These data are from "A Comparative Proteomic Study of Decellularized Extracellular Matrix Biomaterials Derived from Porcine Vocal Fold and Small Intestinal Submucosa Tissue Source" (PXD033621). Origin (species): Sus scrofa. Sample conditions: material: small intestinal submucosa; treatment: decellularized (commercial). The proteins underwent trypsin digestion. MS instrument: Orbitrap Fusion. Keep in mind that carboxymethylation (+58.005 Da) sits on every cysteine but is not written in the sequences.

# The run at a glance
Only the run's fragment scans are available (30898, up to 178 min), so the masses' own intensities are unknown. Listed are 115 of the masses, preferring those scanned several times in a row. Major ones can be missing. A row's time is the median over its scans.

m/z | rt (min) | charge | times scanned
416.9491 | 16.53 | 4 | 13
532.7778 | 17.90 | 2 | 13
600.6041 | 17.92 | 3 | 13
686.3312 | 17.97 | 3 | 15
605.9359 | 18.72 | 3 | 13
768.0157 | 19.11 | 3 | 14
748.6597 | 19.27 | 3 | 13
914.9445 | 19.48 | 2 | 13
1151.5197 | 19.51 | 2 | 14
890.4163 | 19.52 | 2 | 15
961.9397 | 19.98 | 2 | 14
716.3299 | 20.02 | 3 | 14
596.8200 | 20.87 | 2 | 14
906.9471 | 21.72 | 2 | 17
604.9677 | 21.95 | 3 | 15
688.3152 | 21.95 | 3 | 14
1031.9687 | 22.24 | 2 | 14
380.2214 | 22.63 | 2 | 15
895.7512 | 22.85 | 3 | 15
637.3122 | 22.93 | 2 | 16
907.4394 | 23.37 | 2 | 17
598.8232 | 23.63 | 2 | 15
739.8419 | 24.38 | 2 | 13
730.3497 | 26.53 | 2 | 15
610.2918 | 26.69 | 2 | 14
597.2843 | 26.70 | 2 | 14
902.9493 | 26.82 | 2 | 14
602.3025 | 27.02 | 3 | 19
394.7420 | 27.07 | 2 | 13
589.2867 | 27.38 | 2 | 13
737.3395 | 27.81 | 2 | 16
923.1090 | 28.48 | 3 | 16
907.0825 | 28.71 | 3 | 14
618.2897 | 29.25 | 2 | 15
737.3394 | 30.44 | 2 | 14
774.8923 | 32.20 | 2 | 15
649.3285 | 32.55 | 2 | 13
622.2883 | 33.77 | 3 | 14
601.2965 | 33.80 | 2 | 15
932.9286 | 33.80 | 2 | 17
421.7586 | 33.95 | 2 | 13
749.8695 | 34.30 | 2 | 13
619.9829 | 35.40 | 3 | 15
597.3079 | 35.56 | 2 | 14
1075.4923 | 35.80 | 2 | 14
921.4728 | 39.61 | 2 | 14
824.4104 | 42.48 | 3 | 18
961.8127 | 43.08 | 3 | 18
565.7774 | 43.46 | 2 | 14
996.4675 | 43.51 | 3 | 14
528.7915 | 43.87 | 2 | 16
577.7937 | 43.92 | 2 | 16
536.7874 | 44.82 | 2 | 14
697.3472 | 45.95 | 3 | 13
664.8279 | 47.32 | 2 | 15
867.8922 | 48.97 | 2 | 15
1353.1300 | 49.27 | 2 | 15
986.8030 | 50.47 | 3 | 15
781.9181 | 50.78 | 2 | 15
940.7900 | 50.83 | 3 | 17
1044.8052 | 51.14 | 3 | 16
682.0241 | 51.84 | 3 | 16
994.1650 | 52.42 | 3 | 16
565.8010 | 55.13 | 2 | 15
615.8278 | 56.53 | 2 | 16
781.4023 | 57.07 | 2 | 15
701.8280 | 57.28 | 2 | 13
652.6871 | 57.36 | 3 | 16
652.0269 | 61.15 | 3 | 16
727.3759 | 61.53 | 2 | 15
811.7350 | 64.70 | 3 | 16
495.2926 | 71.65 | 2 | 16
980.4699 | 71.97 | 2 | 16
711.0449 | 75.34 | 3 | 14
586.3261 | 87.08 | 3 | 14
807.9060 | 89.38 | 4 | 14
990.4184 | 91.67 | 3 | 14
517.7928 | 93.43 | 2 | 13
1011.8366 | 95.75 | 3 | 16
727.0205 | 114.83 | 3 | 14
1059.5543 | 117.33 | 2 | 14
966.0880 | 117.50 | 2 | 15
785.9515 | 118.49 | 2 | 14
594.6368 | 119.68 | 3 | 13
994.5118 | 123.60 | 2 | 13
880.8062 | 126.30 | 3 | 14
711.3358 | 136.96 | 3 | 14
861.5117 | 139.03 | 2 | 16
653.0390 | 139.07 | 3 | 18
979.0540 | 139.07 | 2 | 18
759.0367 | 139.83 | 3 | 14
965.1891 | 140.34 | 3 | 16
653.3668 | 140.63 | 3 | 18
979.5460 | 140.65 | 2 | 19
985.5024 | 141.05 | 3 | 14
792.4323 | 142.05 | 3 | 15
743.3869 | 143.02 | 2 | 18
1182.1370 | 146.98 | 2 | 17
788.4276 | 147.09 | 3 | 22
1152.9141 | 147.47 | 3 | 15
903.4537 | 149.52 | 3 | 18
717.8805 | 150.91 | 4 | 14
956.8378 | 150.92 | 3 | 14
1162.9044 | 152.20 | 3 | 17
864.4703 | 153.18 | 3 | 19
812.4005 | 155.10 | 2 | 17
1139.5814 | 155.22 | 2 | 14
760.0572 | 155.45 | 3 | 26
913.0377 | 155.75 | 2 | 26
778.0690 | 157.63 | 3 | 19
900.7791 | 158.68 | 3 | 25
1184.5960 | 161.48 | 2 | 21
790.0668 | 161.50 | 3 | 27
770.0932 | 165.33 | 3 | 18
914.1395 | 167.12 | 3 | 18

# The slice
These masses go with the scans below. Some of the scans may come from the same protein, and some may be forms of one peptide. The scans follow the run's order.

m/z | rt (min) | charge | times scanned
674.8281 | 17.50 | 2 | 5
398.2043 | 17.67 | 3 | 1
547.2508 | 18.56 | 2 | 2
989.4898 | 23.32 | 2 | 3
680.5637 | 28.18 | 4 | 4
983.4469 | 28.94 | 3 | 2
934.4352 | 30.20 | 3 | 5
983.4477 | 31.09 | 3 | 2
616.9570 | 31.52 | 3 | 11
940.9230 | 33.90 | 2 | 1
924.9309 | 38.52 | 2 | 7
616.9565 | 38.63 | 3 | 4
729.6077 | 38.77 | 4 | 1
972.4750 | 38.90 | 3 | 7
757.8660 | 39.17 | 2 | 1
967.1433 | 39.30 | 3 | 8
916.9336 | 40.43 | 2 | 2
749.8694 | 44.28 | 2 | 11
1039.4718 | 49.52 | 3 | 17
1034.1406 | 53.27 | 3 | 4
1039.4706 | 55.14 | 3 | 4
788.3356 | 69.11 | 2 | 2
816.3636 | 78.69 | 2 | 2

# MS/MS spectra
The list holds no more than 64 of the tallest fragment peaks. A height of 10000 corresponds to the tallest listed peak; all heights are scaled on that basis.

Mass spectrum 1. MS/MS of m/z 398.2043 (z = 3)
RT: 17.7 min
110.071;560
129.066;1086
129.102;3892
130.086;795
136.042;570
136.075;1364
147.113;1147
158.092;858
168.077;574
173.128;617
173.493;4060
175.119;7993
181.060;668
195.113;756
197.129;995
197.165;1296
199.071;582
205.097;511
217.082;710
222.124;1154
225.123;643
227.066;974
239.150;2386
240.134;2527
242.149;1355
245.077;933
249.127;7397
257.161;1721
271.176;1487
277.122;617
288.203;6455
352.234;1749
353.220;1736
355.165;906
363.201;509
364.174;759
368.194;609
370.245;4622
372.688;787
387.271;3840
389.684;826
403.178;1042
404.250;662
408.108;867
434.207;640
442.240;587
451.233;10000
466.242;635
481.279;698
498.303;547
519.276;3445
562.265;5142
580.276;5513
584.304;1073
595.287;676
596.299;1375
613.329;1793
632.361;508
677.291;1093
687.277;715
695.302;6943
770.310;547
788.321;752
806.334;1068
Assignment: KQLQDEM[Dioxidation]LR 90%
Protein: Prelamin-A/C (LMNA, Q3ZD69)
Fragment assignments:
* 158.092 = y(1)-NH3
* 175.119 = y(1)
* 217.082 = int. DE-CO
* 227.066 = int. DE-H2O
* 239.150 = b(2)-H2O
* 240.134 = b(2)-NH3
* 242.149 = int. QL
* 245.077 = int. DE
* 249.127 = int. M[Dioxidation]L-CO
* 257.161 = b(2)
* 271.176 = y(2)-NH3
* 277.122 = int. M[Dioxidation]L
* 288.203 = y(2)
* 352.234 = b(3)-H2O
* 353.220 = b(3)-NH3
* 370.245 = b(3)
* 403.178 = y(6)-H2O²⁺
* 408.108 = int. DEM[Dioxidation]
* 434.207 = y(3)-NH3
* 451.233 = y(3)
* 481.279 = b(4)-NH3
* 498.303 = b(4)
* 562.265 = y(4)-H2O
* 580.276 = y(4)
* 596.299 = b(5)-NH3
* 613.329 = b(5)
* 677.291 = y(5)-H2O
* 695.302 = y(5)
* 806.334 = y(6)-NH3

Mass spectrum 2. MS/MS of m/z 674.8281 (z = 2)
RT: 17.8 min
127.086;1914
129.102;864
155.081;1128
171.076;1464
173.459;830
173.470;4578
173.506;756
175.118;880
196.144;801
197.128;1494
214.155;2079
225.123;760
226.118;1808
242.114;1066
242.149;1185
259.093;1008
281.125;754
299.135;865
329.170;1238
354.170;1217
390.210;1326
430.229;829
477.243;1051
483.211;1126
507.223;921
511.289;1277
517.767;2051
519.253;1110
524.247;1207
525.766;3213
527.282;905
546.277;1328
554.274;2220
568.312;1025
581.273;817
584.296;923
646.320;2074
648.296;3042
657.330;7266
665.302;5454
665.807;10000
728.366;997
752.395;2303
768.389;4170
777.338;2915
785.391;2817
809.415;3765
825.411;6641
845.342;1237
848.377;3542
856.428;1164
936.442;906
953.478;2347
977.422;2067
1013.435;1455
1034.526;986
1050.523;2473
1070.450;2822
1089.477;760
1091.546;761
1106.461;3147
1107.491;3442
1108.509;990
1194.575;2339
Assignment: GPSGPQGPSGPP[Oxidation]GP[Oxidation]K 40%
Protein: Collagen type I alpha 1 chain (COL1A1, A0A8D1NJM6), if the peptide is right
Fragment assignments:
* 127.086 = a(2)
* 129.102 = y(1)-H2O
* 155.081 = b(2)
* 242.114 = b(3)
* 242.149 = y(2)-H2O
* 281.125 = b(4)-H2O
* 299.135 = b(4)
* 430.229 = y(4)
* 477.243 = y(10)²⁺
* 507.223 = b(6)-NH3
* 524.247 = b(6)
* 525.766 = y(11)²⁺
* 527.282 = y(5)
* 554.274 = y(12)²⁺
* 581.273 = b(7)
* 646.320 = y(14)²⁺
* 768.389 = y(8)
* 825.411 = y(9)
* 936.442 = y(10)-NH3
* 953.478 = y(10)
* 1050.523 = y(11)
* 1194.575 = y(13)

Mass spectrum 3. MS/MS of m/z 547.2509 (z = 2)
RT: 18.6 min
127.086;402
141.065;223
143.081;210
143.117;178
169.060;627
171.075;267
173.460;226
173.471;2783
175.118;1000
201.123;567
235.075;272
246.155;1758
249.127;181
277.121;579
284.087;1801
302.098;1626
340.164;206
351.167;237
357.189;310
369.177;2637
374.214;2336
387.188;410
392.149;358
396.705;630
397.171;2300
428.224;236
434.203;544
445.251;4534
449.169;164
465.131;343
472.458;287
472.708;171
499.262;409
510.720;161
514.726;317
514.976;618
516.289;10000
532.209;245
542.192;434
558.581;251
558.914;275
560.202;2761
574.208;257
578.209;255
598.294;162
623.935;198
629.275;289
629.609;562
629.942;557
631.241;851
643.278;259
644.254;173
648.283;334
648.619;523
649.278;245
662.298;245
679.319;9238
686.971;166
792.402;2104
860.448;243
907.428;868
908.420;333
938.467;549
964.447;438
Assignment: EGDLM[Dioxidation]AAQAR 90%
Protein: Prelamin-A/C (LMNA, Q3ZD69)
Fragment assignments:
* 143.081 = int. AA
* 169.060 = b(2)-H2O
* 175.118 = y(1)
* 235.075 = int. M[Dioxidation]A
* 246.155 = y(2)
* 249.127 = int. LM[Dioxidation]-CO
* 277.121 = int. LM[Dioxidation]
* 284.087 = b(3)-H2O
* 302.098 = b(3)
* 340.164 = y(6)²⁺
* 357.189 = y(3)-NH3
* 374.214 = y(3)
* 392.149 = int. DLM[Dioxidation]
* 396.705 = y(7)²⁺
* 397.171 = b(4)-H2O
* 428.224 = y(4)-NH3
* 445.251 = y(4)
* 449.169 = int. GDLM[Dioxidation]
* 499.262 = y(5)-NH3
* 516.289 = y(5)
* 560.202 = b(5)-H2O
* 578.209 = b(5)
* 631.241 = b(6)-H2O
* 662.298 = y(6)-NH3
* 679.319 = y(6)
* 792.402 = y(7)
* 907.428 = y(8)
* 964.447 = y(9)

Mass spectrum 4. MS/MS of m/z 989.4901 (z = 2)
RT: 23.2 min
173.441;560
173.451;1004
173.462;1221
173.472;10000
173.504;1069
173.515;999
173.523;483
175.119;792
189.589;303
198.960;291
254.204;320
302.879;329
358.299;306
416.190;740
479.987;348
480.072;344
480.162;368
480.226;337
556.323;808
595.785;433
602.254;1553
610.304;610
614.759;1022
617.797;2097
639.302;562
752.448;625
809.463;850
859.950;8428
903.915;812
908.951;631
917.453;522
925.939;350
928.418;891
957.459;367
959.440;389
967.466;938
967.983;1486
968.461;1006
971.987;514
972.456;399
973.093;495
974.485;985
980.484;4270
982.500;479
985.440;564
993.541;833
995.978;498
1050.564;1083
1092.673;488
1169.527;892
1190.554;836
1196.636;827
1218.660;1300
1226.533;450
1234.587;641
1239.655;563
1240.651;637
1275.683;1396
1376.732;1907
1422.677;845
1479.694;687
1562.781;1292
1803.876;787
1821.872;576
Assignment: SGDRGETGPAGP[Oxidation]AGPVGPVGAR 75%
Protein: Collagen type I alpha 1 chain (COL1A1, A0A8D1NJM6), if the peptide is right
Fragment assignments:
* 175.119 = y(1)
* 416.190 = b(4)
* 556.323 = y(6)
* 602.254 = b(6)
* 752.448 = y(8)
* 809.463 = y(9)
* 859.950 = y(19)²⁺
* 908.951 = y(20)-NH3²⁺
* 917.453 = y(20)²⁺
* 928.418 = b(10)
* 980.484 = prec-H2O²⁺
* 985.440 = b(11)
* 993.541 = y(11)
* 1050.564 = y(12)
* 1169.527 = b(13)
* 1218.660 = y(14)
* 1226.533 = b(14)
* 1275.683 = y(15)
* 1376.732 = y(16)
* 1422.677 = b(16)
* 1479.694 = b(17)
* 1562.781 = y(18)
* 1803.876 = b(21)

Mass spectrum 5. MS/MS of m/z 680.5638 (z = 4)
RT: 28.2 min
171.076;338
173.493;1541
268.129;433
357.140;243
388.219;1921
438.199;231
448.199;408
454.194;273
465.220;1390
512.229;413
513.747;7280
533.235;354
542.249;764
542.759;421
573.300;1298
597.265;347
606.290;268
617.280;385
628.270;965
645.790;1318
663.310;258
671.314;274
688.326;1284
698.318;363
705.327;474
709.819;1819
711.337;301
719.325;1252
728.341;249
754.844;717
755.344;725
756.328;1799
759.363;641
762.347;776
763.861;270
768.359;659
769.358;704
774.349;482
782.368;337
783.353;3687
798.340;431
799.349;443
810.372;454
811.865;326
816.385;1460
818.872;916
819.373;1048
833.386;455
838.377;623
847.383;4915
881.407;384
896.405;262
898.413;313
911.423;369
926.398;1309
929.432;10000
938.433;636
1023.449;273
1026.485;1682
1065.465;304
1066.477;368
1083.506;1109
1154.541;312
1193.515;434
Assignment: GAP[Oxidation]GDRGEP[Oxidation]GPP[Oxidation]GPAGFAGPP[Oxidation]GADGQP[Oxidation]GAK 65%
Protein: Collagen type I alpha 1 chain (COL1A1, A0A8D1NJM6), if the peptide is right
Fragment assignments:
* 171.076 = int. P[Oxidation]G
* 268.129 = int. P[Oxidation]GP
* 357.140 = int. AP[Oxidation]GD
* 388.219 = y(4)
* 438.199 = int. P[Oxidation]GPP[Oxidation]G
* 454.194 = int. PP[Oxidation]GAD
* 465.220 = y(10)²⁺
* 512.229 = b(11)²⁺
* 513.747 = y(11)²⁺
* 573.300 = y(6)
* 597.265 = b(13)²⁺
* 628.270 = int. P[Oxidation]GDRGE
* 645.790 = b(14)²⁺
* 688.326 = y(7)
* 709.819 = b(16)²⁺
* 756.328 = b(8)
* 759.363 = y(8)
* 763.861 = y(17)²⁺
* 769.358 = y(25)³⁺
* 774.349 = b(17)-H2O²⁺
* 783.353 = b(17)²⁺
* 816.385 = y(9)
* 818.872 = b(18)²⁺
* 819.373 = b(18)²⁺+i
* 838.377 = b(19)-H2O²⁺
* 847.383 = b(19)²⁺
* 911.423 = y(10)-H2O
* 926.398 = b(10)
* 929.432 = y(10)
* 1023.449 = b(11)
* 1026.485 = y(11)
* 1065.465 = b(24)-NH3²⁺
* 1066.477 = y(12)-NH3
* 1083.506 = y(12)
* 1154.541 = y(13)
* 1193.515 = b(13)

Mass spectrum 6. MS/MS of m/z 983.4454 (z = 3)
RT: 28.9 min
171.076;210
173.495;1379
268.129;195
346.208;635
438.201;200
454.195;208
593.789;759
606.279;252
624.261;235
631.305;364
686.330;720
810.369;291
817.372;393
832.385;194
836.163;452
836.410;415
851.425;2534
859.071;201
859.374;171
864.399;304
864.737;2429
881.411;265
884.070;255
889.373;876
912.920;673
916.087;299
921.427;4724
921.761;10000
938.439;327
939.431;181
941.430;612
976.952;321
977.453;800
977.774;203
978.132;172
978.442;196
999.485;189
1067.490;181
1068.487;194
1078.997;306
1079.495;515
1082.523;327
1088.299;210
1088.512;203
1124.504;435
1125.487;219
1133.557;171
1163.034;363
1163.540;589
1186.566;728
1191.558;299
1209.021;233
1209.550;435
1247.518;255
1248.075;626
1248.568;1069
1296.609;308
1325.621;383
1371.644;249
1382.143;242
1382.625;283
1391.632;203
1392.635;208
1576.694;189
Assignment: GEP[Oxidation]GPP[Oxidation]GPAGFAGPP[Oxidation]GADGQP[Oxidation]GAKGEP[Oxidation]GDAGAK 35%
Protein: Collagen type I alpha 1 chain (COL1A1, A0A8D1NJM6), if the peptide is right
Fragment assignments:
* 268.129 = int. P[Oxidation]GP
* 346.208 = y(4)
* 438.201 = int. P[Oxidation]GPP[Oxidation]G
* 454.195 = b(5)
* 593.789 = y(13)²⁺
* 624.261 = b(7)
* 631.305 = y(7)
* 686.330 = y(15)²⁺
* 817.372 = y(9)
* 864.399 = y(19)²⁺
* 912.920 = y(20)²⁺
* 921.427 = y(31)³⁺
* 921.761 = y(31)³⁺+i
* 941.430 = y(21)²⁺
* 976.952 = y(22)²⁺
* 977.453 = prec-H2O³⁺
* 977.774 = prec-NH3³⁺
* 978.442 = b(11)-H2O
* 999.485 = y(11)-NH3
* 1067.490 = b(12)
* 1068.487 = b(12)+i
* 1078.997 = y(24)²⁺
* 1079.495 = y(24)²⁺+i
* 1124.504 = b(13)
* 1163.034 = y(26)²⁺
* 1163.540 = y(26)²⁺+i
* 1186.566 = y(13)
* 1191.558 = y(27)²⁺
* 1248.075 = y(28)²⁺
* 1248.568 = y(28)²⁺+i
* 1296.609 = y(29)²⁺
* 1371.644 = y(15)
* 1391.632 = b(16)
* 1392.635 = b(32)-H2O²⁺

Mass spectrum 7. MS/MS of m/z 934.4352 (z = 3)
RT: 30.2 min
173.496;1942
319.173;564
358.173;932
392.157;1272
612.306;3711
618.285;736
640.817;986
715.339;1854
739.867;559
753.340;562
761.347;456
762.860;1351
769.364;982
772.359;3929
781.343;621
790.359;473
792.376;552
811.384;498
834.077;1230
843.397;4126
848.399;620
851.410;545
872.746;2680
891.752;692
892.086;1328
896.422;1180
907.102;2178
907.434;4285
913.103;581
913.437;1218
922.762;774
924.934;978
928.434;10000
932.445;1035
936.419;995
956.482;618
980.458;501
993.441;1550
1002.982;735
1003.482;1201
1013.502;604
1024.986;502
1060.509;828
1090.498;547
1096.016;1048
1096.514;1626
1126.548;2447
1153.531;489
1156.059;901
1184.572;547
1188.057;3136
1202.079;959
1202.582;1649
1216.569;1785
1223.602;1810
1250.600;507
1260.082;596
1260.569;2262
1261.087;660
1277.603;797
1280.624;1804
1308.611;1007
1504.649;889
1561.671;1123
Assignment: QGPSGPSGERGPP[Oxidation]GP[Oxidation]MGPP[Oxidation]GLAGPP[Oxidation]GESGR 45%; or QGPSGPSGERGPP[Oxidation]GPM[Oxidation]GPP[Oxidation]GLAGPP[Oxidation]GESGR 25%
Protein: Collagen type I alpha 1 chain (COL1A1, A0A8D1NJM6), if the peptide is right
Fragment assignments (best match):
* 319.173 = y(3)
* 358.173 = y(7)²⁺
* 612.306 = y(13)²⁺
* 618.285 = y(6)
* 640.817 = y(14)²⁺
* 715.339 = y(7)
* 761.347 = b(16)²⁺
* 762.860 = y(16)²⁺
* 772.359 = y(8)
* 781.343 = b(17)-NH3²⁺
* 843.397 = y(9)
* 872.746 = y(28)³⁺
* 891.752 = y(29)³⁺
* 892.086 = y(29)³⁺+i
* 896.422 = y(19)²⁺
* 924.934 = y(20)²⁺
* 928.434 = prec-H2O³⁺
* 936.419 = b(10)-NH3
* 956.482 = y(10)
* 993.441 = b(11)-NH3
* 1002.982 = y(21)²⁺
* 1003.482 = y(21)²⁺+i
* 1013.502 = y(11)
* 1090.498 = b(12)-NH3
* 1096.016 = y(23)²⁺
* 1096.514 = y(23)²⁺+i
* 1126.548 = y(12)
* 1188.057 = y(25)²⁺
* 1216.569 = y(26)²⁺
* 1223.602 = y(13)
* 1260.082 = y(27)²⁺
* 1260.569 = b(14)-NH3
* 1280.624 = y(14)
* 1308.611 = y(28)²⁺
* 1504.649 = b(16)-NH3
* 1561.671 = b(17)-NH3

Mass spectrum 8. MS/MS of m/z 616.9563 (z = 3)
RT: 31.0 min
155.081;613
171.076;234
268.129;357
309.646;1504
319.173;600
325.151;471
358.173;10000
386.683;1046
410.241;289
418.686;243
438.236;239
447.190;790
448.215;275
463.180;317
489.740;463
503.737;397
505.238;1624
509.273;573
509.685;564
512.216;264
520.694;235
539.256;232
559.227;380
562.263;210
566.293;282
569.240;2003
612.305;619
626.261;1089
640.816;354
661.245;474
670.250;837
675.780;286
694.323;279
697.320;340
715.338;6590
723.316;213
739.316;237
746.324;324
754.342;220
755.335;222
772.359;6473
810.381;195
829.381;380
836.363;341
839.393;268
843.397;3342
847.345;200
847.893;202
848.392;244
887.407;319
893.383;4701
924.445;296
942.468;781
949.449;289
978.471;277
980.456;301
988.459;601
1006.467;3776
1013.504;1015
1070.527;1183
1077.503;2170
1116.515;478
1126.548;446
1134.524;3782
Assignment: GPP[Oxidation]GPM[Oxidation]GPP[Oxidation]GLAGPP[Oxidation]GESGR 55%; or GPP[Oxidation]GP[Oxidation]MGPP[Oxidation]GLAGPP[Oxidation]GESGR 30%
Protein: Collagen type I alpha 1 chain (COL1A1, A0A8D1NJM6)
Fragment assignments (best match):
* 155.081 = b(2)
* 171.076 = int. P[Oxidation]G
* 268.129 = b(3)
* 309.646 = y(6)²⁺
* 319.173 = y(3)
* 325.151 = b(4)
* 358.173 = y(7)²⁺
* 386.683 = y(8)²⁺
* 448.215 = y(4)
* 505.238 = y(5)
* 509.273 = int. PP[Oxidation]GLAG
* 512.216 = int. PP[Oxidation]GPM[Oxidation]
* 562.263 = b(7)-CH4SO
* 569.240 = b(6)
* 612.305 = y(13)²⁺
* 626.261 = b(7)
* 640.816 = y(14)²⁺
* 715.338 = y(7)
* 723.316 = b(8)
* 754.342 = y(8)-H2O
* 755.335 = y(8)-NH3
* 772.359 = y(8)
* 829.381 = b(10)-CH4SO
* 836.363 = b(9)
* 843.397 = y(9)
* 847.893 = y(18)²⁺
* 848.392 = y(18)²⁺+i
* 893.383 = b(10)
* 942.468 = b(11)-CH4SO
* 978.471 = a(11)
* 988.459 = b(11)-H2O
* 1006.467 = b(11)
* 1013.504 = y(11)
* 1070.527 = b(13)-CH4SO
* 1077.503 = b(12)
* 1116.515 = b(13)-H2O
* 1126.548 = y(12)
* 1134.524 = b(13)

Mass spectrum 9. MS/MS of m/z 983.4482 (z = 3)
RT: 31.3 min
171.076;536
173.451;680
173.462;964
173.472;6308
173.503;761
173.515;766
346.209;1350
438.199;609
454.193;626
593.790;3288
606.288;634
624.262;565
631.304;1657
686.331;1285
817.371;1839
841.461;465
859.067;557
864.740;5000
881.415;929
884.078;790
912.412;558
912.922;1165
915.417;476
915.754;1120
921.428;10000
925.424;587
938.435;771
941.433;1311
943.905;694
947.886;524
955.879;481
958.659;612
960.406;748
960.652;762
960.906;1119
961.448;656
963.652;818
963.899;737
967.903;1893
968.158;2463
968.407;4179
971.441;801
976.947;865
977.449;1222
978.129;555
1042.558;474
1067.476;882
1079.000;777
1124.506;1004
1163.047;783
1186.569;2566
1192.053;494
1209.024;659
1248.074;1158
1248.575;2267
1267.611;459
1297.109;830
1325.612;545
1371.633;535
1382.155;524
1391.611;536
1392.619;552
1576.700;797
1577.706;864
Assignment: GEP[Oxidation]GPP[Oxidation]GPAGFAGPP[Oxidation]GADGQP[Oxidation]GAKGEP[Oxidation]GDAGAK 35%
Protein: Collagen type I alpha 1 chain (COL1A1, A0A8D1NJM6), if the peptide is right
Fragment assignments:
* 346.209 = y(4)
* 438.199 = int. P[Oxidation]GPP[Oxidation]G
* 454.193 = b(5)
* 593.790 = y(13)²⁺
* 624.262 = b(7)
* 631.304 = y(7)
* 686.331 = y(15)²⁺
* 817.371 = y(9)
* 912.922 = y(20)²⁺
* 921.428 = y(31)³⁺
* 941.433 = y(21)²⁺
* 976.947 = y(22)²⁺
* 977.449 = prec-H2O³⁺
* 1067.476 = b(12)
* 1079.000 = y(24)²⁺
* 1124.506 = b(13)
* 1163.047 = y(26)²⁺
* 1186.569 = y(13)
* 1248.074 = y(28)²⁺
* 1248.575 = y(28)²⁺+i
* 1371.633 = y(15)
* 1391.611 = b(16)
* 1392.619 = b(32)-H2O²⁺
* 1577.706 = b(18)

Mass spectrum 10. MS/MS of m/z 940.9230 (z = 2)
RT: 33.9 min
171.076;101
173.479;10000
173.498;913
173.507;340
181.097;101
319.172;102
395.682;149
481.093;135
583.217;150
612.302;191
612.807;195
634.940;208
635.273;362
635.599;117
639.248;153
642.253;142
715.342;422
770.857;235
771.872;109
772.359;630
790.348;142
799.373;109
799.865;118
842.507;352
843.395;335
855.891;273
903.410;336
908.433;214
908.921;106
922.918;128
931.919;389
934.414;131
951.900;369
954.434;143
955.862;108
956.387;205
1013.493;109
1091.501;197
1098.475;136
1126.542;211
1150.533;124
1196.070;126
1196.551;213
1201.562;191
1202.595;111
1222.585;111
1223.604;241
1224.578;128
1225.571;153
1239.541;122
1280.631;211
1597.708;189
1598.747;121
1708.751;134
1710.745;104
Assignment: GP[Oxidation]P[Oxidation]GP[Oxidation]M[Oxidation]GPP[Oxidation]GLAGPP[Oxidation]GESGR 70%
Protein: Collagen type I alpha 1 chain (COL1A1, A0A8D1NJM6), if the peptide is right
Fragment assignments:
* 171.076 = b(2)
* 319.172 = y(3)
* 583.217 = b(6)-H2O
* 612.302 = y(13)²⁺
* 612.807 = y(13)²⁺+i
* 715.342 = y(7)
* 770.857 = y(16)²⁺
* 772.359 = y(8)
* 790.348 = y(17)-H2O²⁺
* 799.373 = y(17)²⁺
* 843.395 = y(9)
* 855.891 = y(18)²⁺
* 903.410 = y(19)-H2O²⁺
* 908.921 = prec-CH4SO²⁺
* 931.919 = prec-H2O²⁺
* 1013.493 = y(11)
* 1091.501 = b(12)-H2O
* 1126.542 = y(12)
* 1223.604 = y(13)
* 1280.631 = y(14)
* 1597.708 = y(17)
* 1710.745 = y(18)

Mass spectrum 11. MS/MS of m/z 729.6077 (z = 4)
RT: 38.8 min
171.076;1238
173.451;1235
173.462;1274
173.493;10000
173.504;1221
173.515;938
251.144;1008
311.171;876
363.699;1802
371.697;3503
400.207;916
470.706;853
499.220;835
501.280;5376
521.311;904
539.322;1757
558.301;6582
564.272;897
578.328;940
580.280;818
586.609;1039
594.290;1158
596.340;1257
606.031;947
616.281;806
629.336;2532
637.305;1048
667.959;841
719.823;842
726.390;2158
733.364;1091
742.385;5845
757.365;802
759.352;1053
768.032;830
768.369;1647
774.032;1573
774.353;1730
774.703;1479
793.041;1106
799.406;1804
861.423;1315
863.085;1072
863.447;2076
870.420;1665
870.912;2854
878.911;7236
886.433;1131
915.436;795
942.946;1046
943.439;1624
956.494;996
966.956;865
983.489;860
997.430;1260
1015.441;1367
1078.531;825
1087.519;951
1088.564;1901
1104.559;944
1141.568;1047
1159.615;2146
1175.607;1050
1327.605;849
Assignment: none found

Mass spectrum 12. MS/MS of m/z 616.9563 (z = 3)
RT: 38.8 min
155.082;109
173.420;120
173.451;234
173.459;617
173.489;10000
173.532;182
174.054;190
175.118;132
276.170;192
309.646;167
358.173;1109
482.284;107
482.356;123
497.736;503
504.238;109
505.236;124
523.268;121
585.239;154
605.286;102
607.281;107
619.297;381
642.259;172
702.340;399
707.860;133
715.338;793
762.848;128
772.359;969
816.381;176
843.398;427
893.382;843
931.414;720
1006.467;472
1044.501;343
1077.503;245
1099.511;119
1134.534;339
Assignment: GPP[Oxidation]GP[Oxidation]M[Oxidation]GPPGLAGPP[Oxidation]GESGR 40%; or GPP[Oxidation]GPM[Oxidation]GPP[Oxidation]GLAGPP[Oxidation]GESGR 10%; or GPP[Oxidation]GP[Oxidation]MGPP[Oxidation]GLAGPP[Oxidation]GESGR 5%; or GPP[Oxidation]GPMGP[Oxidation]P[Oxidation]GLAGPP[Oxidation]GESGR 5%
Protein: Collagen type I alpha 1 chain (COL1A1, A0A8D1NJM6), if the peptide is right
Fragment assignments (best match):
* 155.082 = b(2)
* 175.118 = y(1)
* 309.646 = y(6)²⁺
* 358.173 = y(7)²⁺
* 505.236 = y(5)
* 585.239 = b(6)
* 642.259 = b(7)
* 715.338 = y(7)
* 772.359 = y(8)
* 843.398 = y(9)
* 893.382 = b(10)
* 1006.467 = b(11)
* 1077.503 = b(12)
* 1134.534 = b(13)

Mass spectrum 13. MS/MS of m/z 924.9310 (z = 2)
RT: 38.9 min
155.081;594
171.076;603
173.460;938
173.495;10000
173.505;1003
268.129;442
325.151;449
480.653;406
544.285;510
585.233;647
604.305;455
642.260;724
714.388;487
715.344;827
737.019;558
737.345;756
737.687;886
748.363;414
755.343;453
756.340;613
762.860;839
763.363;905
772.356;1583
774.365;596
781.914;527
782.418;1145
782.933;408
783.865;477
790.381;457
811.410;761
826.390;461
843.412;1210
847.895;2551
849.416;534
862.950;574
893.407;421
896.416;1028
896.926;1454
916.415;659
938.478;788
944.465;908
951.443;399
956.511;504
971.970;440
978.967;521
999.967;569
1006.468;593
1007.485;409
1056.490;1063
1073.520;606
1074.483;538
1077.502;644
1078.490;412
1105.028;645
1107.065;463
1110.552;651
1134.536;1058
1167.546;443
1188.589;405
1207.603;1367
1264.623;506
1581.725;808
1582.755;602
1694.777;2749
Assignment: GPP[Oxidation]GP[Oxidation]M[Oxidation]GPPGLAGPP[Oxidation]GESGR 70%
Protein: Collagen type I alpha 1 chain (COL1A1, A0A8D1NJM6), if the peptide is right
Fragment assignments:
* 155.081 = b(2)
* 268.129 = b(3)
* 325.151 = b(4)
* 585.233 = b(6)
* 604.305 = y(13)²⁺
* 642.260 = b(7)
* 715.344 = y(7)
* 755.343 = y(8)-NH3
* 762.860 = y(16)²⁺
* 763.363 = y(16)²⁺+i
* 772.356 = y(8)
* 847.895 = y(18)²⁺
* 896.416 = y(19)²⁺
* 916.415 = prec-NH3²⁺
* 938.478 = y(10)-H2O
* 1006.468 = b(11)
* 1077.502 = b(12)
* 1110.552 = y(12)
* 1134.536 = b(13)
* 1207.603 = y(13)
* 1264.623 = y(14)
* 1581.725 = y(17)
* 1694.777 = y(18)

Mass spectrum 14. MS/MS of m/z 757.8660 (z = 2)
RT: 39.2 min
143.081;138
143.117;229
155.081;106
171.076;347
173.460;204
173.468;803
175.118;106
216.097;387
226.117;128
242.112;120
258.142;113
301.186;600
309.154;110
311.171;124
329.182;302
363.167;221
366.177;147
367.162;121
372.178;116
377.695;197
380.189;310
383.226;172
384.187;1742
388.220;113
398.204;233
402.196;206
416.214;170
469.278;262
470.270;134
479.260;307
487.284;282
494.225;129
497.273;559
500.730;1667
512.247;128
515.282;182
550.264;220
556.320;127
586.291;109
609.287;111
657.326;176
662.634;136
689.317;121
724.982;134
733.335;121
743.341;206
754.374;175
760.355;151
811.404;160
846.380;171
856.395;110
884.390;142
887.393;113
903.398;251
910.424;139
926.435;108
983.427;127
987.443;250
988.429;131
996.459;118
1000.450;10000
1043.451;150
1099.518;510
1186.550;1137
Assignment: SAGISVPGP[Oxidation]M[Oxidation]GP[Oxidation]SGPR 30%; or SAGISVPGP[Oxidation]M[Oxidation]GPSGP[Oxidation]R 30%; or SAGISVP[Oxidation]GPM[Oxidation]GP[Oxidation]SGPR 5%; or SAGISVP[Oxidation]GPM[Oxidation]GPSGP[Oxidation]R 5%
Protein: Collagen type I alpha 1 chain (COL1A1, A0A8D1NJM6), if the peptide is right
Fragment assignments (best match):
* 143.081 = int. GP[Oxidation]-CO
* 155.081 = int. PG
* 171.076 = int. GP[Oxidation]
* 175.118 = y(1)
* 216.097 = b(3)
* 242.112 = int. SGP
* 258.142 = int. GIS
* 301.186 = a(4)
* 311.171 = b(4)-H2O
* 329.182 = b(4)
* 388.220 = a(5)
* 398.204 = b(5)-H2O
* 416.214 = b(5)
* 487.284 = a(6)
* 497.273 = b(6)-H2O
* 500.730 = y(10)²⁺
* 512.247 = y(5)-NH3
* 515.282 = b(6)
* 550.264 = y(11)²⁺
* 586.291 = y(6)
* 733.335 = y(7)
* 846.380 = y(8)
* 903.398 = y(9)
* 983.427 = y(10)-NH3
* 1000.450 = y(10)
* 1099.518 = b(12)
* 1186.550 = b(13)

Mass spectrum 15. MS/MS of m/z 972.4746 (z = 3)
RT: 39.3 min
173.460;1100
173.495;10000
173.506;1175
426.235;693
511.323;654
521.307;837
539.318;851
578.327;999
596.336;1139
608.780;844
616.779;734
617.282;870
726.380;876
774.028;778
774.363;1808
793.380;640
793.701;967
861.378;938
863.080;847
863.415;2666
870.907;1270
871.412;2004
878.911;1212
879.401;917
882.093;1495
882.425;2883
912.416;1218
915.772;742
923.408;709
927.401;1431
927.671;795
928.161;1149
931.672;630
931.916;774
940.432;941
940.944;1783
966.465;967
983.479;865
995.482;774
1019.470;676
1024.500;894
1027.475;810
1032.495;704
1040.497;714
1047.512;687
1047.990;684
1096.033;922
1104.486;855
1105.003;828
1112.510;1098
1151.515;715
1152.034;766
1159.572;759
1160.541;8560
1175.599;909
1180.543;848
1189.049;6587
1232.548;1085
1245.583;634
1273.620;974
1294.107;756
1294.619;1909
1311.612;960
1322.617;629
Assignment: GLTGPIGPP[Oxidation]GP[Oxidation]AGAP[Oxidation]GDKGETGP[Oxidation]SGPAGPTGAR 15%; or GLTGPIGP[Oxidation]P[Oxidation]GPAGAP[Oxidation]GDKGETGP[Oxidation]SGPAGPTGAR 15%
Protein: Collagen type I alpha 1 chain (COL1A1, A0A8D1NJM6), if the peptide is right
Fragment assignments (best match):
* 426.235 = b(5)
* 511.323 = a(6)
* 521.307 = b(6)-H2O
* 539.318 = b(6)
* 578.327 = b(7)-H2O
* 596.336 = b(7)
* 726.380 = y(8)
* 870.907 = y(19)²⁺
* 871.412 = y(19)²⁺+i
* 878.911 = b(20)-H2O²⁺
* 879.401 = b(20)-NH3²⁺
* 915.772 = y(31)³⁺
* 966.465 = prec-H2O³⁺
* 983.479 = y(11)
* 1040.497 = y(12)
* 1151.515 = y(26)-H2O²⁺
* 1152.034 = y(26)-NH3²⁺
* 1160.541 = y(26)²⁺
* 1175.599 = b(14)
* 1180.543 = y(27)-NH3²⁺
* 1189.049 = y(27)²⁺
* 1245.583 = y(28)²⁺
* 1294.107 = y(29)²⁺
* 1294.619 = y(29)²⁺+i
* 1322.617 = y(30)²⁺

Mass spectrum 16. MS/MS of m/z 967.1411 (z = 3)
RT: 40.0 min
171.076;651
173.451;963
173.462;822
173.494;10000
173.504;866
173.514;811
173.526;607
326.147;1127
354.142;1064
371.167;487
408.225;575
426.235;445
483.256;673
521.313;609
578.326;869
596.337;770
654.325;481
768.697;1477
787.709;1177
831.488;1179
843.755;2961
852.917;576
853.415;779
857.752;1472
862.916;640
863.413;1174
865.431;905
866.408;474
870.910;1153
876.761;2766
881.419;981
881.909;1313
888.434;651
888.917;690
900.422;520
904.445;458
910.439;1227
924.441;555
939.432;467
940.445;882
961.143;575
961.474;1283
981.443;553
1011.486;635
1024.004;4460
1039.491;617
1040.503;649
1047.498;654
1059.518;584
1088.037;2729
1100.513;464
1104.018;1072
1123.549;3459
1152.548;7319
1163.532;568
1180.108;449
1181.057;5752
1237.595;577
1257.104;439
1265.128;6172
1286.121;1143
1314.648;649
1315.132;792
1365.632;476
Assignment: unassigned

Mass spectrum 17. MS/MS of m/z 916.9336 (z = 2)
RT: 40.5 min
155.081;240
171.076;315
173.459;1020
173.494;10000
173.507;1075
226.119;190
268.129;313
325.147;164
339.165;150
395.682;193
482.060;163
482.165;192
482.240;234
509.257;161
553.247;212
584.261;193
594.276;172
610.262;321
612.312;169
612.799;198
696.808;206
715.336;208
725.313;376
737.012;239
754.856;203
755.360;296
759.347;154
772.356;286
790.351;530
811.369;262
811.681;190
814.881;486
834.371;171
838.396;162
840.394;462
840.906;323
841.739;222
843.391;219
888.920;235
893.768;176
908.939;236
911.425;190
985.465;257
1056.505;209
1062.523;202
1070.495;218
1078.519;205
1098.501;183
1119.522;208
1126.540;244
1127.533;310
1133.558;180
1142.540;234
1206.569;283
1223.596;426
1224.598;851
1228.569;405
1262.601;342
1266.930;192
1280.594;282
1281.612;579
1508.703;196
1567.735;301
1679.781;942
Assignment: GPP[Oxidation]GPMGPP[Oxidation]GLAGPP[Oxidation]GESGR 35%
Protein: Collagen type I alpha 1 chain (COL1A1, A0A8D1NJM6), if the peptide is right
Fragment assignments:
* 155.081 = b(2)
* 268.129 = b(3)
* 325.147 = b(4)
* 553.247 = b(6)
* 610.262 = b(7)
* 612.312 = y(13)²⁺
* 715.336 = y(7)
* 754.856 = y(16)²⁺
* 755.360 = y(16)²⁺+i
* 772.356 = y(8)
* 843.391 = y(9)
* 1126.540 = y(12)
* 1206.569 = y(13)-NH3
* 1223.596 = y(13)
* 1262.601 = y(14)-H2O
* 1508.703 = y(16)

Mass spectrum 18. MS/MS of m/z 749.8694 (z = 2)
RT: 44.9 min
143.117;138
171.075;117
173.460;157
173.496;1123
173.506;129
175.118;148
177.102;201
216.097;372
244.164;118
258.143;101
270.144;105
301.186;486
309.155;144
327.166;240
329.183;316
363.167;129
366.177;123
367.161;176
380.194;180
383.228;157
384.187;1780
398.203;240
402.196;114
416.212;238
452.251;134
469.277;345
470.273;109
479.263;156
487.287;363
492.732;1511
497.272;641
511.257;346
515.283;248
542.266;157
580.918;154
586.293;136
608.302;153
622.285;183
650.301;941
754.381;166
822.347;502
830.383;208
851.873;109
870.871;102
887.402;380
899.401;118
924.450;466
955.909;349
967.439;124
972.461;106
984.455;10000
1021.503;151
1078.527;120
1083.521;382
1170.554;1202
Assignment: SAGISVPGPM[Oxidation]GP[Oxidation]SGPR 25%; or SAGISVPGPM[Oxidation]GPSGP[Oxidation]R 25%; or SAGISVPGP[Oxidation]MGP[Oxidation]SGPR 10%; or SAGISVPGP[Oxidation]MGPSGP[Oxidation]R 10%
Protein: Collagen type I alpha 1 chain (COL1A1, A0A8D1NJM6), if the peptide is right
Fragment assignments (best match):
* 171.075 = int. GP[Oxidation]
* 175.118 = y(1)
* 216.097 = b(3)
* 258.143 = int. GIS
* 301.186 = a(4)
* 329.183 = b(4)
* 398.203 = b(5)-H2O
* 416.212 = b(5)
* 487.287 = a(6)
* 492.732 = y(10)²⁺
* 497.272 = b(6)-H2O
* 511.257 = y(5)-H2O
* 515.283 = b(6)
* 542.266 = y(11)²⁺
* 586.293 = y(6)
* 830.383 = y(8)
* 887.402 = y(9)
* 967.439 = y(10)-NH3
* 984.455 = y(10)
* 1083.521 = b(12)
* 1170.554 = b(13)

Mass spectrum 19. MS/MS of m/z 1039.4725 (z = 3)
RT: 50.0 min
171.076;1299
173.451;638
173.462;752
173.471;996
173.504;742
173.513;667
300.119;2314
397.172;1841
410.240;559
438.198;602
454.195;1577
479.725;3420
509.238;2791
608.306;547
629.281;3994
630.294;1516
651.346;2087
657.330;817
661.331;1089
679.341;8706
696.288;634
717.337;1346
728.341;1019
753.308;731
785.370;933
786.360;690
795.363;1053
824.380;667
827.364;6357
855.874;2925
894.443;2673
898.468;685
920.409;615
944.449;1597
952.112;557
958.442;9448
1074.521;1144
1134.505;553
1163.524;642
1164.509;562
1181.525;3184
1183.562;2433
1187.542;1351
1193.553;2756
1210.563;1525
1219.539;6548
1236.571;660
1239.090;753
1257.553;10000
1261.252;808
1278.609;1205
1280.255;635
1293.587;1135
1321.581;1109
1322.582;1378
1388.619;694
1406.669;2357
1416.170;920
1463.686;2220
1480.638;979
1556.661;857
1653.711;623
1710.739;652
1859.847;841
Assignment: GLP[Oxidation]GPP[Oxidation]GAP[Oxidation]GPQGFQGPP[Oxidation]GEP[Oxidation]GEP[Oxidation]GASGPM[Oxidation]GPR 20%; or GLP[Oxidation]GPP[Oxidation]GAP[Oxidation]GPQGFQGPP[Oxidation]GEP[Oxidation]GEP[Oxidation]GASGP[Oxidation]MGPR 10%; or GLP[Oxidation]GPP[Oxidation]GAP[Oxidation]GPQGFQGPP[Oxidation]GEP[Oxidation]GEP[Oxidation]GASGPMGP[Oxidation]R 5%
Protein: Collagen type I alpha 1 chain (COL1A1, A0A8D1NJM6), if the peptide is right
Fragment assignments (best match):
* 171.076 = int. P[Oxidation]G
* 300.119 = int. P[Oxidation]GE
* 397.172 = int. PP[Oxidation]GE
* 438.198 = int. P[Oxidation]GPP[Oxidation]G
* 479.725 = y(10)²⁺
* 509.238 = int. P[Oxidation]GPP[Oxidation]GA
* 608.306 = b(7)
* 629.281 = y(13)²⁺
* 651.346 = a(8)
* 661.331 = b(8)-H2O
* 679.341 = b(8)
* 717.337 = y(7)
* 795.363 = y(17)-CH4SO²⁺
* 827.364 = y(17)²⁺
* 855.874 = y(18)²⁺
* 894.443 = y(10)-CH4SO
* 958.442 = y(10)
* 1074.521 = b(12)
* 1134.505 = y(23)²⁺
* 1187.542 = y(25)-CH4SO²⁺
* 1193.553 = y(13)-CH4SO
* 1219.539 = y(25)²⁺
* 1257.553 = y(13)
* 1278.609 = b(14)
* 1388.619 = y(29)²⁺
* 1406.669 = b(15)
* 1463.686 = b(16)
* 1556.661 = y(16)
* 1653.711 = y(17)
* 1710.739 = y(18)
* 1859.847 = b(20)

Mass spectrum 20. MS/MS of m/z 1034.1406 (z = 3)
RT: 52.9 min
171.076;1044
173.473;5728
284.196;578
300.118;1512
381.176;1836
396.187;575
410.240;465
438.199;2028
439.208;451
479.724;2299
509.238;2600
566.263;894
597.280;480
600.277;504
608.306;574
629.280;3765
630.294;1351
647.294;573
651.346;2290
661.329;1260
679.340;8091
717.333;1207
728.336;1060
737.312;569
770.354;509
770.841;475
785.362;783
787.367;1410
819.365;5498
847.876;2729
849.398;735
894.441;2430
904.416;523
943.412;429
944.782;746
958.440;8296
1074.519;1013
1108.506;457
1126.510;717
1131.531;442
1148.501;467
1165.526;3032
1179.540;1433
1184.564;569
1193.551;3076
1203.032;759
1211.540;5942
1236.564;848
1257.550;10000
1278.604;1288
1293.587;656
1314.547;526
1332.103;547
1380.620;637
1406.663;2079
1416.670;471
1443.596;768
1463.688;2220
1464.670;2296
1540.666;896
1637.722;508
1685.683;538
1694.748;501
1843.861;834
Assignment: GLP[Oxidation]GPP[Oxidation]GAP[Oxidation]GPQGFQGPPGEP[Oxidation]GEP[Oxidation]GASGPM[Oxidation]GPR 40%; or GLP[Oxidation]GPP[Oxidation]GAP[Oxidation]GPQGFQGPPGEP[Oxidation]GEP[Oxidation]GASGP[Oxidation]MGPR 15%; or GLP[Oxidation]GPP[Oxidation]GAP[Oxidation]GPQGFQGPPGEP[Oxidation]GEP[Oxidation]GASGPMGP[Oxidation]R 15%
Protein: Collagen type I alpha 1 chain (COL1A1, A0A8D1NJM6), if the peptide is right
Fragment assignments (best match):
* 171.076 = int. P[Oxidation]G
* 300.118 = int. GEP[Oxidation]
* 381.176 = int. P[Oxidation]GPP[Oxidation]
* 396.187 = int. P[Oxidation]GPQ
* 438.199 = int. P[Oxidation]GPP[Oxidation]G
* 479.724 = y(10)²⁺
* 509.238 = int. P[Oxidation]GPP[Oxidation]GA
* 597.280 = y(13)-CH4SO²⁺
* 600.277 = int. P[Oxidation]GPQGF
* 608.306 = b(7)
* 629.280 = y(13)²⁺
* 651.346 = a(8)
* 661.329 = b(8)-H2O
* 679.340 = b(8)
* 717.333 = y(7)
* 770.354 = y(8)-H2O
* 770.841 = y(16)²⁺
* 787.367 = y(17)-CH4SO²⁺
* 819.365 = y(17)²⁺
* 847.876 = y(18)²⁺
* 894.441 = y(10)-CH4SO
* 958.440 = y(10)
* 1074.519 = b(12)
* 1126.510 = y(23)²⁺
* 1131.531 = b(13)
* 1179.540 = y(25)-CH4SO²⁺
* 1193.551 = y(13)-CH4SO
* 1203.032 = y(25)-NH3²⁺
* 1211.540 = y(25)²⁺
* 1257.550 = y(13)
* 1278.604 = b(14)
* 1332.103 = y(28)²⁺
* 1380.620 = y(29)²⁺
* 1406.663 = b(15)
* 1463.688 = b(16)
* 1540.666 = y(16)
* 1637.722 = y(17)
* 1694.748 = y(18)
* 1843.861 = b(20)

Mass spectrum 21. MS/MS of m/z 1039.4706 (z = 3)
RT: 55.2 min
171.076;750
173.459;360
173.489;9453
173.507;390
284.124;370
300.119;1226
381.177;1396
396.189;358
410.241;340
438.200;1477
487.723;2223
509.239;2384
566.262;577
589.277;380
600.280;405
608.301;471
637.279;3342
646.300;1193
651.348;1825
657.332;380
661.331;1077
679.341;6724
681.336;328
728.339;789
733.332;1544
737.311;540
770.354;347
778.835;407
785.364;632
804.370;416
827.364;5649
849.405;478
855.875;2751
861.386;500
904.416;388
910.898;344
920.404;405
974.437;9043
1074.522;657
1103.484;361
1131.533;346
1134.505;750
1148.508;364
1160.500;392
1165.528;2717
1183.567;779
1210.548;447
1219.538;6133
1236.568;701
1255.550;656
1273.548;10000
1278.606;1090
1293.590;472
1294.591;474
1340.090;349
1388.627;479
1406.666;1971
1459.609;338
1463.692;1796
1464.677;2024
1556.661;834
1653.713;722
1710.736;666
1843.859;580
Assignment: GLP[Oxidation]GPP[Oxidation]GAP[Oxidation]GPQGFQGPPGEP[Oxidation]GEP[Oxidation]GASGP[Oxidation]M[Oxidation]GPR 30%; or GLP[Oxidation]GPP[Oxidation]GAP[Oxidation]GPQGFQGPPGEP[Oxidation]GEP[Oxidation]GASGPM[Oxidation]GP[Oxidation]R 30%; or GLP[Oxidation]GPP[Oxidation]GAP[Oxidation]GPQGFQGPPGEP[Oxidation]GEP[Oxidation]GASGP[Oxidation]MGP[Oxidation]R 5%
Protein: Collagen type I alpha 1 chain (COL1A1, A0A8D1NJM6), if the peptide is right
Fragment assignments (best match):
* 171.076 = int. P[Oxidation]G
* 284.124 = int. PGE
* 300.119 = int. GEP[Oxidation]
* 381.177 = int. P[Oxidation]GPP[Oxidation]
* 396.189 = int. P[Oxidation]GPQ
* 438.200 = int. P[Oxidation]GPP[Oxidation]G
* 487.723 = y(10)²⁺
* 509.239 = int. P[Oxidation]GPP[Oxidation]GA
* 589.277 = y(5)
* 600.280 = int. P[Oxidation]GPQGF
* 608.301 = b(7)
* 637.279 = y(13)²⁺
* 646.300 = y(6)
* 651.348 = a(8)
* 661.331 = b(8)-H2O
* 679.341 = b(8)
* 733.332 = y(7)
* 778.835 = y(16)²⁺
* 804.370 = y(8)
* 827.364 = y(17)²⁺
* 849.405 = b(10)
* 855.875 = y(18)²⁺
* 861.386 = y(9)
* 910.898 = y(19)-H2O²⁺
* 974.437 = y(10)
* 1074.522 = b(12)
* 1103.484 = y(11)
* 1131.533 = b(13)
* 1134.505 = y(23)²⁺
* 1160.500 = y(12)
* 1210.548 = y(25)-H2O²⁺
* 1219.538 = y(25)²⁺
* 1255.550 = y(13)-H2O
* 1273.548 = y(13)
* 1278.606 = b(14)
* 1340.090 = y(28)²⁺
* 1388.627 = y(29)²⁺
* 1406.666 = b(15)
* 1459.609 = y(15)
* 1463.692 = b(16)
* 1556.661 = y(16)
* 1653.713 = y(17)
* 1710.736 = y(18)
* 1843.859 = b(20)

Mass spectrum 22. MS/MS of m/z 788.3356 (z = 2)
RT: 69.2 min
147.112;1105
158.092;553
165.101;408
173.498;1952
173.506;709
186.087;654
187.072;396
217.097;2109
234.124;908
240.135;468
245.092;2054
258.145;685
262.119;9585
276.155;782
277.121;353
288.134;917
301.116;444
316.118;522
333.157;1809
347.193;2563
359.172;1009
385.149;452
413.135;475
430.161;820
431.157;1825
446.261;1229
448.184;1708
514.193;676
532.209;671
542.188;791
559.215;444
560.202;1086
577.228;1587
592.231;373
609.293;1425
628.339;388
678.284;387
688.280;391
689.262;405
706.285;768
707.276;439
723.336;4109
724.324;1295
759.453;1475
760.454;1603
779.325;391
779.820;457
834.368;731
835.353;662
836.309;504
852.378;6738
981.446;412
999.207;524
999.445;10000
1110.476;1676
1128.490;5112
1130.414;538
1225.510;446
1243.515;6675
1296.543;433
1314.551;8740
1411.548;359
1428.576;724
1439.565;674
Assignment: FNADEFENM[Dioxidation]VAEK 90%
Protein: Large ribosomal subunit protein uL16 (RPL10, Q29195)
Fragment assignments:
* 147.112 = y(1)
* 158.092 = int. NA-CO
* 186.087 = int. NA
* 187.072 = int. AD
* 234.124 = a(2)
* 245.092 = b(2)-NH3
* 258.145 = y(2)-H2O
* 262.119 = b(2)
* 276.155 = y(2)
* 277.121 = int. EF
* 301.116 = int. NAD
* 333.157 = b(3)
* 347.193 = y(3)
* 431.157 = b(4)-NH3
* 446.261 = y(4)
* 448.184 = b(4)
* 559.215 = b(5)-H2O
* 560.202 = b(5)-NH3
* 577.228 = b(5)
* 609.293 = y(5)
* 706.285 = b(6)-H2O
* 723.336 = y(6)
* 779.325 = prec-H2O²⁺
* 779.820 = prec-NH3²⁺
* 834.368 = y(7)-H2O
* 835.353 = y(7)-NH3
* 836.309 = b(7)-NH3
* 852.378 = y(7)
* 999.445 = y(8)
* 1110.476 = y(9)-H2O
* 1128.490 = y(9)
* 1130.414 = b(9)
* 1225.510 = y(10)-H2O
* 1243.515 = y(10)
* 1296.543 = y(11)-H2O
* 1314.551 = y(11)
* 1411.548 = b(12)-H2O

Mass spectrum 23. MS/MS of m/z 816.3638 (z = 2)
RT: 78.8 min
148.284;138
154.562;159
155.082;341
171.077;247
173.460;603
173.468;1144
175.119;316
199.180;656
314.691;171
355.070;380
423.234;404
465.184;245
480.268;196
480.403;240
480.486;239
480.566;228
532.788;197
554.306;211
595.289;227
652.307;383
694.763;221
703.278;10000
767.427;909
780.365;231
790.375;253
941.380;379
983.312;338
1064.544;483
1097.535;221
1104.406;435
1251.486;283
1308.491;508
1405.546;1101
Assignment: IIPGFM[Dioxidation]CQGGDFTR 90%
Protein: Peptidyl-prolyl cis-trans isomerase A (PPIA, P62936)
Fragment assignments:
* 155.082 = int. PG
* 175.119 = y(1)
* 199.180 = a(2)
* 423.234 = y(3)
* 595.289 = y(5)
* 652.307 = y(6)
* 694.763 = y(12)-NH3²⁺
* 703.278 = y(12)²⁺
* 780.365 = y(7)
* 941.380 = y(8)
* 1104.406 = y(9)
* 1251.486 = y(10)
* 1308.491 = y(11)
* 1405.546 = y(12)

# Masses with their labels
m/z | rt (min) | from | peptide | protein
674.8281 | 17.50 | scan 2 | GPSGPQGPSGPP[Oxidation]GP[Oxidation]K (only a guess) | COL1A1, if the peptide is right
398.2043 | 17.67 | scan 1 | KQLQDEM[Dioxidation]LR | LMNA
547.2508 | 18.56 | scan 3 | EGDLM[Dioxidation]AAQAR | LMNA
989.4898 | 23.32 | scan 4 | SGDRGETGPAGP[Oxidation]AGPVGPVGAR (uncertain) | COL1A1, if the peptide is right
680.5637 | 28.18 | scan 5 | GAP[Oxidation]GDRGEP[Oxidation]GPP[Oxidation]GPAGFAGPP[Oxidation]GADGQP[Oxidation]GAK (uncertain) | COL1A1, if the peptide is right
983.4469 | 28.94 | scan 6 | GEP[Oxidation]GPP[Oxidation]GPAGFAGPP[Oxidation]GADGQP[Oxidation]GAKGEP[Oxidation]GDAGAK (only a guess) | COL1A1, if the peptide is right
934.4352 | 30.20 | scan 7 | QGPSGPSGERGPP[Oxidation]GP[Oxidation]MGPP[Oxidation]GLAGPP[Oxidation]GESGR (only a guess) | COL1A1, if the peptide is right
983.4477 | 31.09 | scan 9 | GEP[Oxidation]GPP[Oxidation]GPAGFAGPP[Oxidation]GADGQP[Oxidation]GAKGEP[Oxidation]GDAGAK (only a guess) | COL1A1, if the peptide is right
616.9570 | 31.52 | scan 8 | GPP[Oxidation]GPM[Oxidation]GPP[Oxidation]GLAGPP[Oxidation]GESGR (site uncertain) | COL1A1
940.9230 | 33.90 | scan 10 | GP[Oxidation]P[Oxidation]GP[Oxidation]M[Oxidation]GPP[Oxidation]GLAGPP[Oxidation]GESGR (uncertain) | COL1A1, if the peptide is right
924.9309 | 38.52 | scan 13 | GPP[Oxidation]GP[Oxidation]M[Oxidation]GPPGLAGPP[Oxidation]GESGR (uncertain) | COL1A1, if the peptide is right
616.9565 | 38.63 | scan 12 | GPP[Oxidation]GP[Oxidation]M[Oxidation]GPPGLAGPP[Oxidation]GESGR (only a guess) | COL1A1, if the peptide is right
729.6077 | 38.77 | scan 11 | unknown | -
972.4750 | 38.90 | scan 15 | GLTGPIGPP[Oxidation]GP[Oxidation]AGAP[Oxidation]GDKGETGP[Oxidation]SGPAGPTGAR (only a guess) | COL1A1, if the peptide is right
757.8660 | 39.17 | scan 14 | SAGISVPGP[Oxidation]M[Oxidation]GP[Oxidation]SGPR (only a guess) | COL1A1, if the peptide is right
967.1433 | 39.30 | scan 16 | unknown | -
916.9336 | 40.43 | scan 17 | GPP[Oxidation]GPMGPP[Oxidation]GLAGPP[Oxidation]GESGR (only a guess) | COL1A1, if the peptide is right
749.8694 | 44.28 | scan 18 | SAGISVPGPM[Oxidation]GP[Oxidation]SGPR (only a guess) | COL1A1, if the peptide is right
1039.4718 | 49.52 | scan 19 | GLP[Oxidation]GPP[Oxidation]GAP[Oxidation]GPQGFQGPP[Oxidation]GEP[Oxidation]GEP[Oxidation]GASGPM[Oxidation]GPR (only a guess) | COL1A1, if the peptide is right
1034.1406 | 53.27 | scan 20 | GLP[Oxidation]GPP[Oxidation]GAP[Oxidation]GPQGFQGPPGEP[Oxidation]GEP[Oxidation]GASGPM[Oxidation]GPR (only a guess) | COL1A1, if the peptide is right
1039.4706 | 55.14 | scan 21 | GLP[Oxidation]GPP[Oxidation]GAP[Oxidation]GPQGFQGPPGEP[Oxidation]GEP[Oxidation]GASGP[Oxidation]M[Oxidation]GPR (only a guess) | COL1A1, if the peptide is right
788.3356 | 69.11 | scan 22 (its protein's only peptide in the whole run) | FNADEFENM[Dioxidation]VAEK | RPL10 (rests on one peptide)
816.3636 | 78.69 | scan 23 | IIPGFM[Dioxidation]CQGGDFTR | PPIA

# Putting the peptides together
- Scans 1 and 3: 2 peptides of Prelamin-A/C (LMNA, Q3ZD69). These scans cover residues 124-133 and 181-189 of its 664 residues.